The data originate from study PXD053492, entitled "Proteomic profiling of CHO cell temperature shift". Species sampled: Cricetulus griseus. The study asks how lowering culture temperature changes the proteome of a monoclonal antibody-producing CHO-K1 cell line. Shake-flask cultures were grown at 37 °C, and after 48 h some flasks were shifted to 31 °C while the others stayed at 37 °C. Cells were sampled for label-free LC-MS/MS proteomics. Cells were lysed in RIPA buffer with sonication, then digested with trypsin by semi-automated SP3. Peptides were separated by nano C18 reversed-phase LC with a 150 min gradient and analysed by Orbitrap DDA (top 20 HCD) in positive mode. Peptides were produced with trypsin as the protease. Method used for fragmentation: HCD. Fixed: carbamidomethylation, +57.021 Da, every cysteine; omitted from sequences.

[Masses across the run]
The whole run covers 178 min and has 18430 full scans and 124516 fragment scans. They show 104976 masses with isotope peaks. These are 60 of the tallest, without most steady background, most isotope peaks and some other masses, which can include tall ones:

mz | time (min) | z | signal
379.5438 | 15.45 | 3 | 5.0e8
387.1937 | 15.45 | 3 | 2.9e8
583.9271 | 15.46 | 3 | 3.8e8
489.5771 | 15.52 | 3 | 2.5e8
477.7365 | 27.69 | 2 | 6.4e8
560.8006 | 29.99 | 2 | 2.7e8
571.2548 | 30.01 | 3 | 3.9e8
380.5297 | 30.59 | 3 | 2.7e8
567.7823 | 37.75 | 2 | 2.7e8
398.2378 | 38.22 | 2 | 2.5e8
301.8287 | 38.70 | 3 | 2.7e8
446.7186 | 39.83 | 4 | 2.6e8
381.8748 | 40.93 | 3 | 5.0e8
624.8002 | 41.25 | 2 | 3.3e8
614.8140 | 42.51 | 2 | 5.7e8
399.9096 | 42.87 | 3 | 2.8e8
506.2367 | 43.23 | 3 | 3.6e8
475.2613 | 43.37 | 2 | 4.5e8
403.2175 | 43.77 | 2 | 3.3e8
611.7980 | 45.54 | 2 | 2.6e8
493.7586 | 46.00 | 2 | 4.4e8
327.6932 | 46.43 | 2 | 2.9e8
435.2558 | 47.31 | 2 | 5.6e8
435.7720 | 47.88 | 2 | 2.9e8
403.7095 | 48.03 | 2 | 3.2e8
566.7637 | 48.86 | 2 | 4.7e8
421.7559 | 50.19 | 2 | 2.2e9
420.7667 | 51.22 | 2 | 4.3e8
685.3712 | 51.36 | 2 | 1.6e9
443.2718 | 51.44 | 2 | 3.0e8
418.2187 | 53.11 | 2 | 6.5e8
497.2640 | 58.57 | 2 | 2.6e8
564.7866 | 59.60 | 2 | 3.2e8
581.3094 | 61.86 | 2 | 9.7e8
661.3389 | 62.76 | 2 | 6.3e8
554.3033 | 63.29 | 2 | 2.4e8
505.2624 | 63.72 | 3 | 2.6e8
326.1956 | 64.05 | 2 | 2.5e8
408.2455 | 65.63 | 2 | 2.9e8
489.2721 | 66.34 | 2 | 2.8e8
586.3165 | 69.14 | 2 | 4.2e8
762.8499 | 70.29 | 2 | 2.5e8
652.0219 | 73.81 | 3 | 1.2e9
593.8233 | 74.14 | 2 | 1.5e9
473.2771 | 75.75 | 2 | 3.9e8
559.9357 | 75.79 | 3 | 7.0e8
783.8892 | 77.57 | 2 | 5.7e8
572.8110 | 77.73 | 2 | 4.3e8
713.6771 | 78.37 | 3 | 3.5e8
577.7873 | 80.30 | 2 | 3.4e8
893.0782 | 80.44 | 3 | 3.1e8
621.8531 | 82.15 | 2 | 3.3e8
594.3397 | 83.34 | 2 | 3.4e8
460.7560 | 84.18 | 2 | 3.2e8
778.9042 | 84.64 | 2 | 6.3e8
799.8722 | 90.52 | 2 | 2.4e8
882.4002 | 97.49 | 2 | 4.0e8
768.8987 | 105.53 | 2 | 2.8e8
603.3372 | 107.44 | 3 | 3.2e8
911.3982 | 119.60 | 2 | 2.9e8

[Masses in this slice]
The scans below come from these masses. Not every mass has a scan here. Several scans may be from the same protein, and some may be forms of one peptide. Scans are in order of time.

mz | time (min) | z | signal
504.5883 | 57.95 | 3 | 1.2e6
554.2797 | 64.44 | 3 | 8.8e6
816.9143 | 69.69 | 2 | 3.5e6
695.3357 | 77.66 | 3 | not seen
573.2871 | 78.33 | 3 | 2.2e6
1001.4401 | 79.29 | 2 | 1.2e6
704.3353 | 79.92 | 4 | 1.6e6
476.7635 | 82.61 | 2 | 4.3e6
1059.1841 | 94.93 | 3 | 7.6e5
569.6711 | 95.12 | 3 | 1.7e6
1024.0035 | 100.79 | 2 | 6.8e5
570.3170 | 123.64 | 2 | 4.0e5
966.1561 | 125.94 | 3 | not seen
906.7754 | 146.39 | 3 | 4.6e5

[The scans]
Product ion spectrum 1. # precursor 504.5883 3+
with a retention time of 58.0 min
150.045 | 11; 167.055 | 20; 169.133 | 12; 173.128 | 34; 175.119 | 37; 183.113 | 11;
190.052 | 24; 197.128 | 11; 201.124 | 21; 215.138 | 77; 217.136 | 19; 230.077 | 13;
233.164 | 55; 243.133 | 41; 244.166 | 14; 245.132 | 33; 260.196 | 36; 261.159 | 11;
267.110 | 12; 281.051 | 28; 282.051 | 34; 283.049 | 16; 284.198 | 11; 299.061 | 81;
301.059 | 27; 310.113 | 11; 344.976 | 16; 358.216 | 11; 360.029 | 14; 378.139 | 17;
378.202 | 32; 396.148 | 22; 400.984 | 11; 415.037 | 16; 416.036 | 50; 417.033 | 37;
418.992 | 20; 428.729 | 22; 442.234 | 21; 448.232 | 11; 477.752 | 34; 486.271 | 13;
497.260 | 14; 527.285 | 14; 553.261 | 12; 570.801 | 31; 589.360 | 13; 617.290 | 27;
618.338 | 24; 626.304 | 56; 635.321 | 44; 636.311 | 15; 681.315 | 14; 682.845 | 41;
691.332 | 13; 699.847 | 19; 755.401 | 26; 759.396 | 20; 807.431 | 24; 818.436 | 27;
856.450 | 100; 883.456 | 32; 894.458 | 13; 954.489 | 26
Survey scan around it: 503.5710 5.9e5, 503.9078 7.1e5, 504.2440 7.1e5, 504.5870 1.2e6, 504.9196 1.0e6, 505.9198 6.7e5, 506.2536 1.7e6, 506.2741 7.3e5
Best hit: LEESVAGAHGLLCR (confident, 99%)
From: Glyoxylate reductase/hydroxypyruvate reductase (Grhpr, A0A3L7I372)
Peak annotations: {"y1": 175.119, "y3": 448.232, "y5": 618.338, "y6": 755.401, "y6++": 378.202, "y8": 883.456, "y8++": 442.234, "y9": 954.489, "y9++": 477.752, "y10++": 527.285, "y11++": 570.801, "y12++": 635.321, "y13++": 699.847, "b2": 243.133, "y13-NH3++": 691.332, "a2": 215.138, "internal GLL": 284.198}

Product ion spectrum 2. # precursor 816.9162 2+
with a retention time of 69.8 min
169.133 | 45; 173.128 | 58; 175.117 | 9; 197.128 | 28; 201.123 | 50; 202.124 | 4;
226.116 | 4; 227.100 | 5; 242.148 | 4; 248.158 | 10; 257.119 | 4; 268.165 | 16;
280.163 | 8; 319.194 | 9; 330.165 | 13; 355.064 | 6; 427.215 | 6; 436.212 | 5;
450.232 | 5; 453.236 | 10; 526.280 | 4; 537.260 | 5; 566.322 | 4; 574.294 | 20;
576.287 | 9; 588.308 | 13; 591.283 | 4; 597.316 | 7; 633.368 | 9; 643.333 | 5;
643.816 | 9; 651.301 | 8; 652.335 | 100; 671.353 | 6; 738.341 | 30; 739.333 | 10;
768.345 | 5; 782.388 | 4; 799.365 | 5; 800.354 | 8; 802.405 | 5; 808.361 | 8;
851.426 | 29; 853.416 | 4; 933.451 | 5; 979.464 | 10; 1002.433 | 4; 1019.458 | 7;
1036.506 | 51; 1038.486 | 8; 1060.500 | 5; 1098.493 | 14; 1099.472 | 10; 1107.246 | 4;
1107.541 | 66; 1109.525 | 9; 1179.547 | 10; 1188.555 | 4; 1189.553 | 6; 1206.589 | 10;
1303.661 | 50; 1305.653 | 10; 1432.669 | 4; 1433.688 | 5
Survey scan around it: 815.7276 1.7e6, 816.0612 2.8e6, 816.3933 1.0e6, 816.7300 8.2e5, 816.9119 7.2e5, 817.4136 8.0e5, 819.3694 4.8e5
Best hit: SLEPVAGQLSNSMATK (confident, 99%)
From: Enhancer of mRNA-decapping protein 4 (Edc4, A0A9J7FMR8)
Peak annotations: {"y2": 248.158, "y3": 319.194, "y4": 450.232, "y5": 537.260, "y6": 651.301, "y7": 738.341, "y8": 851.426, "y9": 979.464, "y10": 1036.506, "y11": 1107.541, "y12": 1206.589, "y13": 1303.661, "y13++": 652.335, "b2": 201.123, "b3": 330.165, "b4": 427.215, "b5": 526.280, "b6": 597.316, "b8": 782.388, "y10-NH3": 1019.458, "y13-H2O++": 643.333, "y13-NH3++": 643.816, "a2": 173.128, "internal PV-CO": 169.133, "internal PV": 197.128, "internal EP": 227.100, "internal QL": 242.148, "internal PVA": 268.165, "internal PVAGQL": 566.322, "b2 13C": 202.124}

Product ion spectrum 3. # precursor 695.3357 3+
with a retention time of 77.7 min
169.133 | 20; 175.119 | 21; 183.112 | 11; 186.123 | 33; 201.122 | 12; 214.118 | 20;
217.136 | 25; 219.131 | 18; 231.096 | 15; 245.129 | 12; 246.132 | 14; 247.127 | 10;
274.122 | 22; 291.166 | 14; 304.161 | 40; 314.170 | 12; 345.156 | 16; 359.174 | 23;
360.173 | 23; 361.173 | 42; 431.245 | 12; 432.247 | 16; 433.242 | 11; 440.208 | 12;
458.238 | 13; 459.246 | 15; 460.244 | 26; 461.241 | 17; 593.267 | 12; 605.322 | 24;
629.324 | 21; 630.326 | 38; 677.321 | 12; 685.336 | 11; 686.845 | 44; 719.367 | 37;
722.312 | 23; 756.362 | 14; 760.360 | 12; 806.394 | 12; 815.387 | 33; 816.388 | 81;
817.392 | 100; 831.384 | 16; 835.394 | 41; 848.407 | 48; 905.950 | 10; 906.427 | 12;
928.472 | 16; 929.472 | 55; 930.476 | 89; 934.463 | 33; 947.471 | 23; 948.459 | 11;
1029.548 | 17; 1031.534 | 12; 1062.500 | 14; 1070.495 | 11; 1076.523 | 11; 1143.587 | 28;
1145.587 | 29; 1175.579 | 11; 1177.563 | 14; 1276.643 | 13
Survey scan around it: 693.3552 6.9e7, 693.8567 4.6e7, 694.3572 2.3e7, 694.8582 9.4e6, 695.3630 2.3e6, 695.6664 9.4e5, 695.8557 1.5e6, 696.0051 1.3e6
Best hit: LCAQLEGLQN(+0.98)TVTDHVER (possible, 40%) or LCAQLEGLQ(+0.98)NTVTDHVER (unlikely, 30%)
From: Enhancer of mRNA-decapping protein 4 (Edc4, A0A9J7FMR8), if the peptide is right
Peak annotations, assuming the first: {"y1": 175.119, "y2": 304.161, "y6": 756.362, "y12++": 685.336, "y14++": 806.394, "y16++": 905.950, "b2": 274.122, "b3": 345.156}

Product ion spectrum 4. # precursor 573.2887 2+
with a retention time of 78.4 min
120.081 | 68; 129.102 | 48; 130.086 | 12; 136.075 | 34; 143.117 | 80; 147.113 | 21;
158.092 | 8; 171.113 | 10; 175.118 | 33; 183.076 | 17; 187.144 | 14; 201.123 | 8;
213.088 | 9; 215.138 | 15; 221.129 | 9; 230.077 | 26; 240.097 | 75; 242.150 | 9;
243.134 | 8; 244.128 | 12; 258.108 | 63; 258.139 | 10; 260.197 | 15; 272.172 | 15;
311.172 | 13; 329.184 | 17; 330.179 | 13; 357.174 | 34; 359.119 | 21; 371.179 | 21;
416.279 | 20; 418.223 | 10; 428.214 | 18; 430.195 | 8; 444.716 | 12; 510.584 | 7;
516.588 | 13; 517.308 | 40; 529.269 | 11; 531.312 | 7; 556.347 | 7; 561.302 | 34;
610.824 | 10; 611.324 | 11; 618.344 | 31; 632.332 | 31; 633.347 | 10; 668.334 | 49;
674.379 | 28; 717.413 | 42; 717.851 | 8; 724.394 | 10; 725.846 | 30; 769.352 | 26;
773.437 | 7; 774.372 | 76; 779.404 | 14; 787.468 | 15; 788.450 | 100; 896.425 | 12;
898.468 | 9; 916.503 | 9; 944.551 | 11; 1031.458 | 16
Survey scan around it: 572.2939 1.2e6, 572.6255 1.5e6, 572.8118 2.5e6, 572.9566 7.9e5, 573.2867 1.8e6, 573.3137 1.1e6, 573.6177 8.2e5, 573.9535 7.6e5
Best hit: NDELLGDLTR (probable, 90%)
From: Pleckstrin homology like domain, family B, member 2 (A0A8C2LM42)
Peak annotations: {"y1": 175.118, "y5": 561.302, "y6": 674.379, "y7": 787.468, "y8": 916.503, "b2": 230.077, "b3": 359.119, "y1-NH3": 158.092, "y6-NH3++": 329.184}
Probably co-isolated: GIPDDRDGLFDTIQR, charge 3, m/z 573.29; its peaks: b2 171.113, y4 517.308, y5 632.332, b7 769.352, y6 779.404

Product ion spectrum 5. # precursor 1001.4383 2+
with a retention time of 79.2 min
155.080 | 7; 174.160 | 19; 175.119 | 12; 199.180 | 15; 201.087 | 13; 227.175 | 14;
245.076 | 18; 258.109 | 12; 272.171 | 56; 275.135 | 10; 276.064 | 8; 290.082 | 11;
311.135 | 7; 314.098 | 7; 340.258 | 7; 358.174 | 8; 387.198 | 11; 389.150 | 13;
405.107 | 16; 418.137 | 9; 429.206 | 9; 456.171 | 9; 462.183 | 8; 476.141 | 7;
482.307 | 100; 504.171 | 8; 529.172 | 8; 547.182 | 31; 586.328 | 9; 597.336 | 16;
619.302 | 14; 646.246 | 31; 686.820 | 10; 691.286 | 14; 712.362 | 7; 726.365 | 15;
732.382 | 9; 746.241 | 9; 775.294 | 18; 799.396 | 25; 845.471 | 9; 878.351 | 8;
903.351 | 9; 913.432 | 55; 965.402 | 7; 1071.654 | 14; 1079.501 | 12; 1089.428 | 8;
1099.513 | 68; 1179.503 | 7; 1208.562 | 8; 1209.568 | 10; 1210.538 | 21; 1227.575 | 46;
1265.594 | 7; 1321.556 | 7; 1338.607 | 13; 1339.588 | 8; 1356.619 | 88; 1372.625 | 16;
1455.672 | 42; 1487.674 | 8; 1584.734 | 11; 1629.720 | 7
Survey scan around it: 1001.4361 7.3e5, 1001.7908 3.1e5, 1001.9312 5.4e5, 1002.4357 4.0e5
Best hit: AADCEVEQWNSDDPIPR (probable, 90%)
From: Glyoxylate reductase/hydroxypyruvate reductase (Grhpr, A0A3L7I372)
Peak annotations: {"y1": 175.119, "y2": 272.171, "y4": 482.307, "y5": 597.336, "y6": 712.362, "y7": 799.396, "y8": 913.432, "y9": 1099.513, "y10": 1227.575, "y11": 1356.619, "y12": 1455.672, "y13": 1584.734, "b3": 258.109, "b4": 418.137, "b5": 547.182, "b6": 646.246, "b7": 775.294, "b8": 903.351, "b9": 1089.428, "y10-H2O": 1209.568, "y10-NH3": 1210.538, "y11-H2O": 1338.607, "y11-NH3": 1339.588, "b5-H2O": 529.172, "internal DC": 276.064, "internal CE": 290.082, "internal CEV": 389.150, "internal DCE": 405.107, "internal ADCE": 476.141}

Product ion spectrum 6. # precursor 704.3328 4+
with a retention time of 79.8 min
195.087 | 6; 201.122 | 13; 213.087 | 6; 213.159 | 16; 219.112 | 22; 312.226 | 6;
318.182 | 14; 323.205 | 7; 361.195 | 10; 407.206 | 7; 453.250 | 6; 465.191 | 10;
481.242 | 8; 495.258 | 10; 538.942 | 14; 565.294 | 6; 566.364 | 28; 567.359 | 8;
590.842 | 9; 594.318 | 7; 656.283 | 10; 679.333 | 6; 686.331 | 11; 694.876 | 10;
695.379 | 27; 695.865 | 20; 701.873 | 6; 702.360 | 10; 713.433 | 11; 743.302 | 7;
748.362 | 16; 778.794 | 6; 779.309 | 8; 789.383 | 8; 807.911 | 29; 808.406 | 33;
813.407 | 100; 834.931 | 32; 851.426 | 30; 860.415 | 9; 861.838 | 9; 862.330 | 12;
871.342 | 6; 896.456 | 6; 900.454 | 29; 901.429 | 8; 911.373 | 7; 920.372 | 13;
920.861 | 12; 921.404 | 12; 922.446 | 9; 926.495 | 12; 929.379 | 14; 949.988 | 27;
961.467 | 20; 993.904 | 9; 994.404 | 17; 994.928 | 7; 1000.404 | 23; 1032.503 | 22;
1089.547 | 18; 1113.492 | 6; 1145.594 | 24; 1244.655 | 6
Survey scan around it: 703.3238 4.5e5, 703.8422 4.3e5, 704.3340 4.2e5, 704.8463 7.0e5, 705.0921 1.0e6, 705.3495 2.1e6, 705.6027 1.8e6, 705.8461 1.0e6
Best hit: GHSTCLSEGALSPDGTVLATASHDGFVK (confident, 99%)
From: Enhancer of mRNA-decapping protein 4 (Edc4, A0A9J7FMR8)
Peak annotations: {"y5": 565.294, "y6": 702.360, "y7": 789.383, "y8": 860.415, "y9": 961.467, "y9++": 481.242, "y10": 1032.503, "y11": 1145.594, "y12": 1244.655, "y14++": 701.873, "y16++": 807.911, "y16+++": 538.942, "y17++": 851.426, "b2": 195.087, "b6": 656.283, "b7": 743.302, "b9": 929.379, "b9++": 465.191, "b10": 1000.404, "b11": 1113.492, "b9-H2O": 911.373, "y16++ 13C": 808.406}
Probably co-isolated: FAVYLPPQAESGK, charge 2, m/z 703.87; its peaks: b2 219.112, b3 318.182, y8 813.407, y9 926.495, y10 1089.547

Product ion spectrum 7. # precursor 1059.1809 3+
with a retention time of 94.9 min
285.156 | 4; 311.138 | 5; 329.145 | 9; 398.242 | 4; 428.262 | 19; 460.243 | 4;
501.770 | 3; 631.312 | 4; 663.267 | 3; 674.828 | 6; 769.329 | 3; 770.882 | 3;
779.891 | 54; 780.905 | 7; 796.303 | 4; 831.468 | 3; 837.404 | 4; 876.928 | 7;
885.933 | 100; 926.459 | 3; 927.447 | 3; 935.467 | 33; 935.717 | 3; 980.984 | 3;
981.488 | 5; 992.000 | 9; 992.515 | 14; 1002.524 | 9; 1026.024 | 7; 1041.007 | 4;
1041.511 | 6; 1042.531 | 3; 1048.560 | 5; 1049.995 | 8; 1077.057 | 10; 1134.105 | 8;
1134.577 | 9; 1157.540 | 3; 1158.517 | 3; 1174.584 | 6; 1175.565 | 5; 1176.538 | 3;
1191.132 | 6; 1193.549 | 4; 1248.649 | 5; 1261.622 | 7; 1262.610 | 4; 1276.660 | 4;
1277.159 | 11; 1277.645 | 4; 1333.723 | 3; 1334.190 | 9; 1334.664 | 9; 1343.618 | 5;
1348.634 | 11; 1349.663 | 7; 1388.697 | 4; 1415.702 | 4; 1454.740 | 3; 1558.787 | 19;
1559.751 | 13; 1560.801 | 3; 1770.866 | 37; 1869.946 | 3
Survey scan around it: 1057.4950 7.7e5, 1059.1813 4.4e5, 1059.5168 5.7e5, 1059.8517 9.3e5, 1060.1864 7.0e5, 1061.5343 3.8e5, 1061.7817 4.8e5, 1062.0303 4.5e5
Best hit: ASSTYNGDLNGLLVPDPLSSGDGNSTSKPGVR (confident, 99%)
From: Enhancer of mRNA-decapping protein 4 (Edc4, A0A9J7FMR8)
Peak annotations: {"y4": 428.262, "y8": 831.468, "y10": 1002.524, "y10++": 501.770, "y12": 1174.584, "y13": 1261.622, "y13++": 631.312, "y14": 1348.634, "y14++": 674.828, "y16": 1558.787, "y16++": 779.891, "y17++": 837.404, "y18": 1770.866, "y18++": 885.933, "y19": 1869.946, "y19++": 935.467, "y20++": 992.000, "y21++": 1048.560, "y22++": 1077.057, "y23++": 1134.105, "y26++": 1276.660, "b8": 796.303, "b12": 1193.549, "y12-NH3": 1157.540, "y16-H2O++": 770.882, "y18-H2O++": 876.928, "y19-H2O++": 926.459, "b4-H2O": 329.145, "b7-H2O": 663.267, "b12-NH3": 1176.538, "internal LNG": 285.156, "internal LNGL": 398.242, "y26++ 13C": 1277.159}

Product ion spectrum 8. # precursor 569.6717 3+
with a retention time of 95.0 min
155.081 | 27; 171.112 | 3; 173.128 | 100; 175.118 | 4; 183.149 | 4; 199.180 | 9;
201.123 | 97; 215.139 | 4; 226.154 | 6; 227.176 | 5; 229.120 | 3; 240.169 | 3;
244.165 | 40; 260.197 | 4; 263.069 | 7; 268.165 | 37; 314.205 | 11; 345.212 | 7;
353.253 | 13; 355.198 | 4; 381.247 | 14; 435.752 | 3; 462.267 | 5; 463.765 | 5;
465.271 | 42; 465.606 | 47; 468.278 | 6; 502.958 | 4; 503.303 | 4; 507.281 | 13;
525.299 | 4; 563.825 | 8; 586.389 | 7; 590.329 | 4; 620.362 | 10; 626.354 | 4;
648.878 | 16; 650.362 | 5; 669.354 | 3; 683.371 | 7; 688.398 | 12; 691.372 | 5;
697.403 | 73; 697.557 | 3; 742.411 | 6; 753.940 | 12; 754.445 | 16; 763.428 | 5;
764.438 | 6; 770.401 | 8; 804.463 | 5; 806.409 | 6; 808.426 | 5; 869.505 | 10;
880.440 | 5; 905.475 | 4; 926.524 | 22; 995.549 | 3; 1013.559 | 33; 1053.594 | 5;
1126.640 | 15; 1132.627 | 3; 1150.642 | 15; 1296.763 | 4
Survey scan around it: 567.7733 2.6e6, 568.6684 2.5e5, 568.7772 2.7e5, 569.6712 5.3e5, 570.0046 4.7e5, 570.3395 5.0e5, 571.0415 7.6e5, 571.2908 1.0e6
Best hit: SLLPGLLSGPADKLTPK (confident, 99%)
From: Enhancer of mRNA-decapping protein 4 (Edc4, A0A9J7FMR8)
Peak annotations: {"y2": 244.165, "y3": 345.212, "y5": 586.389, "y8": 869.505, "y9": 926.524, "y9++": 463.765, "y10": 1013.559, "y10++": 507.281, "y11": 1126.640, "y11++": 563.825, "y12++": 620.362, "y13++": 648.878, "y14++": 697.403, "y14+++": 465.271, "y15++": 753.940, "b2": 201.123, "b3": 314.205, "b5": 468.278, "y2-H2O": 226.154, "y7-H2O": 754.445, "y10-H2O": 995.549, "y14-H2O++": 688.398, "a2": 173.128, "internal PG": 155.081, "internal GL": 171.112, "internal LL-CO": 199.180, "internal LT": 215.139, "internal LL": 227.176, "internal LPG": 268.165, "internal LSGP": 355.198, "internal LLPG": 381.247, "internal PADKL": 525.299, "y14+++ 13C": 465.606}

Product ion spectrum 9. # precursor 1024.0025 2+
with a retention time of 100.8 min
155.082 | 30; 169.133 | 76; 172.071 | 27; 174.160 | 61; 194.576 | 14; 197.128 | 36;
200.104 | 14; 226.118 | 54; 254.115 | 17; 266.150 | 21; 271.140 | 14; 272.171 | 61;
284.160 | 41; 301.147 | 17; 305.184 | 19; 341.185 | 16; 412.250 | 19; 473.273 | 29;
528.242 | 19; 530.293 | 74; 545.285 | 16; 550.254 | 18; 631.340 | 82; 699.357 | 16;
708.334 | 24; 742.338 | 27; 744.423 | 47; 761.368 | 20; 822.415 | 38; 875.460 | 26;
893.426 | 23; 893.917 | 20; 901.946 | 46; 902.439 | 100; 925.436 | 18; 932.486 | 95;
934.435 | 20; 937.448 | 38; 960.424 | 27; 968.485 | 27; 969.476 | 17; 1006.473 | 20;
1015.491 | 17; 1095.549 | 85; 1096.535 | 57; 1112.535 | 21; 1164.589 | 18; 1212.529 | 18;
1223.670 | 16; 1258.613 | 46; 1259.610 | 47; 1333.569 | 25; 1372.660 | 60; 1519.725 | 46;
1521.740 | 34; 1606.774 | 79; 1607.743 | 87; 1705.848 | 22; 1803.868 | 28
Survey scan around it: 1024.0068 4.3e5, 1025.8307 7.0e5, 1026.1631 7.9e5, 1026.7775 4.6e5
Best hit: ATAPVSFNYYGMITGPAASK at M+1 (confident, 99%)
From: BRO1 domain-containing protein BROX (Brox, A0A8C2QPJ1)
Peak annotations: {"y3": 305.184, "y5": 473.273, "y6": 530.293, "y7": 631.340, "y8": 744.423, "y9": 875.460, "y10": 932.486, "y11": 1095.549, "y12": 1258.613, "y13": 1372.660, "y14": 1519.725, "y15": 1606.774, "y16": 1705.848, "y17++": 901.946, "y18++": 937.448, "b4": 341.185, "y17-NH3++": 893.426, "b2-H2O": 155.082, "b3-H2O": 226.118, "b9-NH3": 934.435, "internal PV-CO": 169.133, "internal PV": 197.128, "internal PVS-H2O": 266.150, "internal PVS": 284.160, "internal PVSFNY": 708.334, "y12 13C": 1259.610}

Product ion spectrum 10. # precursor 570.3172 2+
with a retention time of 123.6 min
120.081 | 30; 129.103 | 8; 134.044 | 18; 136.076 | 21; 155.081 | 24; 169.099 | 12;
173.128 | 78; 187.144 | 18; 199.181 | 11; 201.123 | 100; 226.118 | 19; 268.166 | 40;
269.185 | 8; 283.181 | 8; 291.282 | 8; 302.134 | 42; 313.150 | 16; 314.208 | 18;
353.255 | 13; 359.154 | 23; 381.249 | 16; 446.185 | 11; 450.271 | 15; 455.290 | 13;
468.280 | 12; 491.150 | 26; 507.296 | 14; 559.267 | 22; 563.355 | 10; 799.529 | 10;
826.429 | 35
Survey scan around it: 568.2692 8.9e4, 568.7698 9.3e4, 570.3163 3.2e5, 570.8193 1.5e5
Against scan 8, this peptide measures about 567.37 Da lighter. The peaks in common include scan 8's b2, b3 and b5. Shifted by that mass: that scan's y8 to 302.134 (y3 here), y9 to 359.154 (y4 here), y10 to 446.185 (y5 here), y11 to 559.267 (y6 here).
Best hit: SLLPGLLSGPAD (confident, 99%)
From: Enhancer of mRNA-decapping protein 4 (Edc4, A0A9J7FMR8)
Peak annotations: {"y1": 134.044, "y3": 302.134, "y4": 359.154, "y5": 446.185, "y6": 559.267, "y9": 826.429, "b2": 201.123, "b3": 314.208, "b5": 468.280, "b5-H2O": 450.271, "b6-H2O": 563.355, "a2": 173.128, "internal PG": 155.081, "internal GPA": 226.118, "internal LPG": 268.166, "internal SGPA": 313.150, "internal LLPG": 381.249}

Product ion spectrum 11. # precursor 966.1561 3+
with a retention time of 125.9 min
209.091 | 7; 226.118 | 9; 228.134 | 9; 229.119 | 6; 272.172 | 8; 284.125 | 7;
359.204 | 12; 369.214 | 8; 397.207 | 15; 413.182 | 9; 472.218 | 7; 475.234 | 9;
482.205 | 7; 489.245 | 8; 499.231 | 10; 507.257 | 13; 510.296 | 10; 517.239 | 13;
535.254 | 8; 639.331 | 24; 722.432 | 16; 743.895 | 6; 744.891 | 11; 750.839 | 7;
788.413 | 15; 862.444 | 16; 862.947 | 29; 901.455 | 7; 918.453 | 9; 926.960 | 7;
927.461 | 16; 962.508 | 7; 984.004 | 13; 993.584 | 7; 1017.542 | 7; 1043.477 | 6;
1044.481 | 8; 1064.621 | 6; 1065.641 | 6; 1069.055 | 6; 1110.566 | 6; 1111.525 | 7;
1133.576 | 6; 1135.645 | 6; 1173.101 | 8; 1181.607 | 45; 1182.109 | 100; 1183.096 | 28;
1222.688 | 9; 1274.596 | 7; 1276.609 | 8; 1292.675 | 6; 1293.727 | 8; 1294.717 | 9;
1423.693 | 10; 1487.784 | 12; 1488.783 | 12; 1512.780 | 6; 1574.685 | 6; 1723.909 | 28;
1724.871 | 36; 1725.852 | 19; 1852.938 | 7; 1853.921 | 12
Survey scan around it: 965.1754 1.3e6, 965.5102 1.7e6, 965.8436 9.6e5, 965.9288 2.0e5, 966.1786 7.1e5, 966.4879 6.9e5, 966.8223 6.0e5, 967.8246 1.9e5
Best hit: GFGSSVPEGLIEPDSMASAASALHLLSPR (probable, 90%)
From: Enhancer of mRNA-decapping protein 4 (Edc4, A0A9J7FMR8)
Peak annotations: {"y2": 272.172, "y3": 359.204, "y6": 722.432, "y9": 993.584, "y10": 1064.621, "y12": 1222.688, "y13": 1293.727, "y17++": 862.444, "y18": 1852.938, "y18++": 926.960, "y23++": 1181.607, "b6": 535.254, "y4-NH3++": 228.134, "y18-NH3++": 918.453, "y23-NH3++": 1173.101, "b6-H2O": 517.239, "a6": 507.257, "internal PEG": 284.125, "internal PEGL": 397.207, "internal PEGLI": 510.296, "internal PEGLIE": 639.331, "y17++ 13C": 862.947, "y23++ 13C": 1182.109}

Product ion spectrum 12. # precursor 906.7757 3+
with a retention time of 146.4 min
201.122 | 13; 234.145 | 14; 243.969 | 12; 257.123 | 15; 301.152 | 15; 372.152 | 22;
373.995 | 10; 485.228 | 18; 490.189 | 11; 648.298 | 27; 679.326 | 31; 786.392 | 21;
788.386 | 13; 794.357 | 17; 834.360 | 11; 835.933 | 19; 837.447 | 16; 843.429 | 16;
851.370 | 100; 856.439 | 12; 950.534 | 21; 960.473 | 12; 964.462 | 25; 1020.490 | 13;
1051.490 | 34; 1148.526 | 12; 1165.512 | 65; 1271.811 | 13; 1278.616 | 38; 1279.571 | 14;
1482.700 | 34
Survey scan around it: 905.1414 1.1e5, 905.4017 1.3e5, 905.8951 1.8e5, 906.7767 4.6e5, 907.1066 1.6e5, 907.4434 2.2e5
Best hit: NAADLYFSLLQGFINSLGDSTQESK (confident, 99%)
From: BRO1 domain-containing protein BROX (Brox, A0A8C2QPJ1)
Peak annotations: {"y2": 234.145, "y6": 679.326, "y7": 794.357, "y8": 851.370, "y9": 964.462, "y10": 1051.490, "y12": 1278.616, "y14": 1482.700, "b3": 257.123, "b4": 372.152, "b5": 485.228, "b6": 648.298, "y8-NH3": 834.360, "internal SL": 201.122}

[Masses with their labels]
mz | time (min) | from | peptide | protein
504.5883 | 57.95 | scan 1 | LEESVAGAHGLLCR | Grhpr
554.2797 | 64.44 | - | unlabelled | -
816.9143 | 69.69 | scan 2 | SLEPVAGQLSNSMATK | Edc4
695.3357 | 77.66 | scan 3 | LCAQLEGLQN(+0.98)TVTDHVER (only a guess) | Edc4, if the peptide is right
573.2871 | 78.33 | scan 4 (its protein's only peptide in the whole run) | NDELLGDLTR | Pleckstrin homology like domain, family B, member 2 (A0A8C2LM42) (rests on one peptide)
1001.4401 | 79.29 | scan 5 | AADCEVEQWNSDDPIPR | Grhpr
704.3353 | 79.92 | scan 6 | GHSTCLSEGALSPDGTVLATASHDGFVK | Edc4
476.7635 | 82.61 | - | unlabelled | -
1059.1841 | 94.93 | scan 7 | ASSTYNGDLNGLLVPDPLSSGDGNSTSKPGVR | Edc4
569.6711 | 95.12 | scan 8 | SLLPGLLSGPADKLTPK | Edc4
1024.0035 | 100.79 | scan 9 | ATAPVSFNYYGMITGPAASK at M+1 | Brox
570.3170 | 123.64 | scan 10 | SLLPGLLSGPAD | Edc4
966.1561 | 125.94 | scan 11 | GFGSSVPEGLIEPDSMASAASALHLLSPR | Edc4
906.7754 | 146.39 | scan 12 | NAADLYFSLLQGFINSLGDSTQESK | Brox

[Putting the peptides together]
- Scans 1 and 5: 2 peptides of Glyoxylate reductase/hydroxypyruvate reductase (Grhpr, A0A3L7I372). These scans cover residues 26-42 and 45-58 of its 328 residues.
- Scans 2, 6, 7, 8, 10 and 11: 6 peptides of Enhancer of mRNA-decapping protein 4 (Edc4, A0A9J7FMR8). These scans cover residues 36-67, 295-322, 697-713, 773-801 and 1077-1092 of its 1420 residues. Scan 3 may belong here too.
- Scans 9 and 12: 2 peptides of BRO1 domain-containing protein BROX (Brox, A0A8C2QPJ1). These scans cover residues 12-31 and 59-83 of its 411 residues.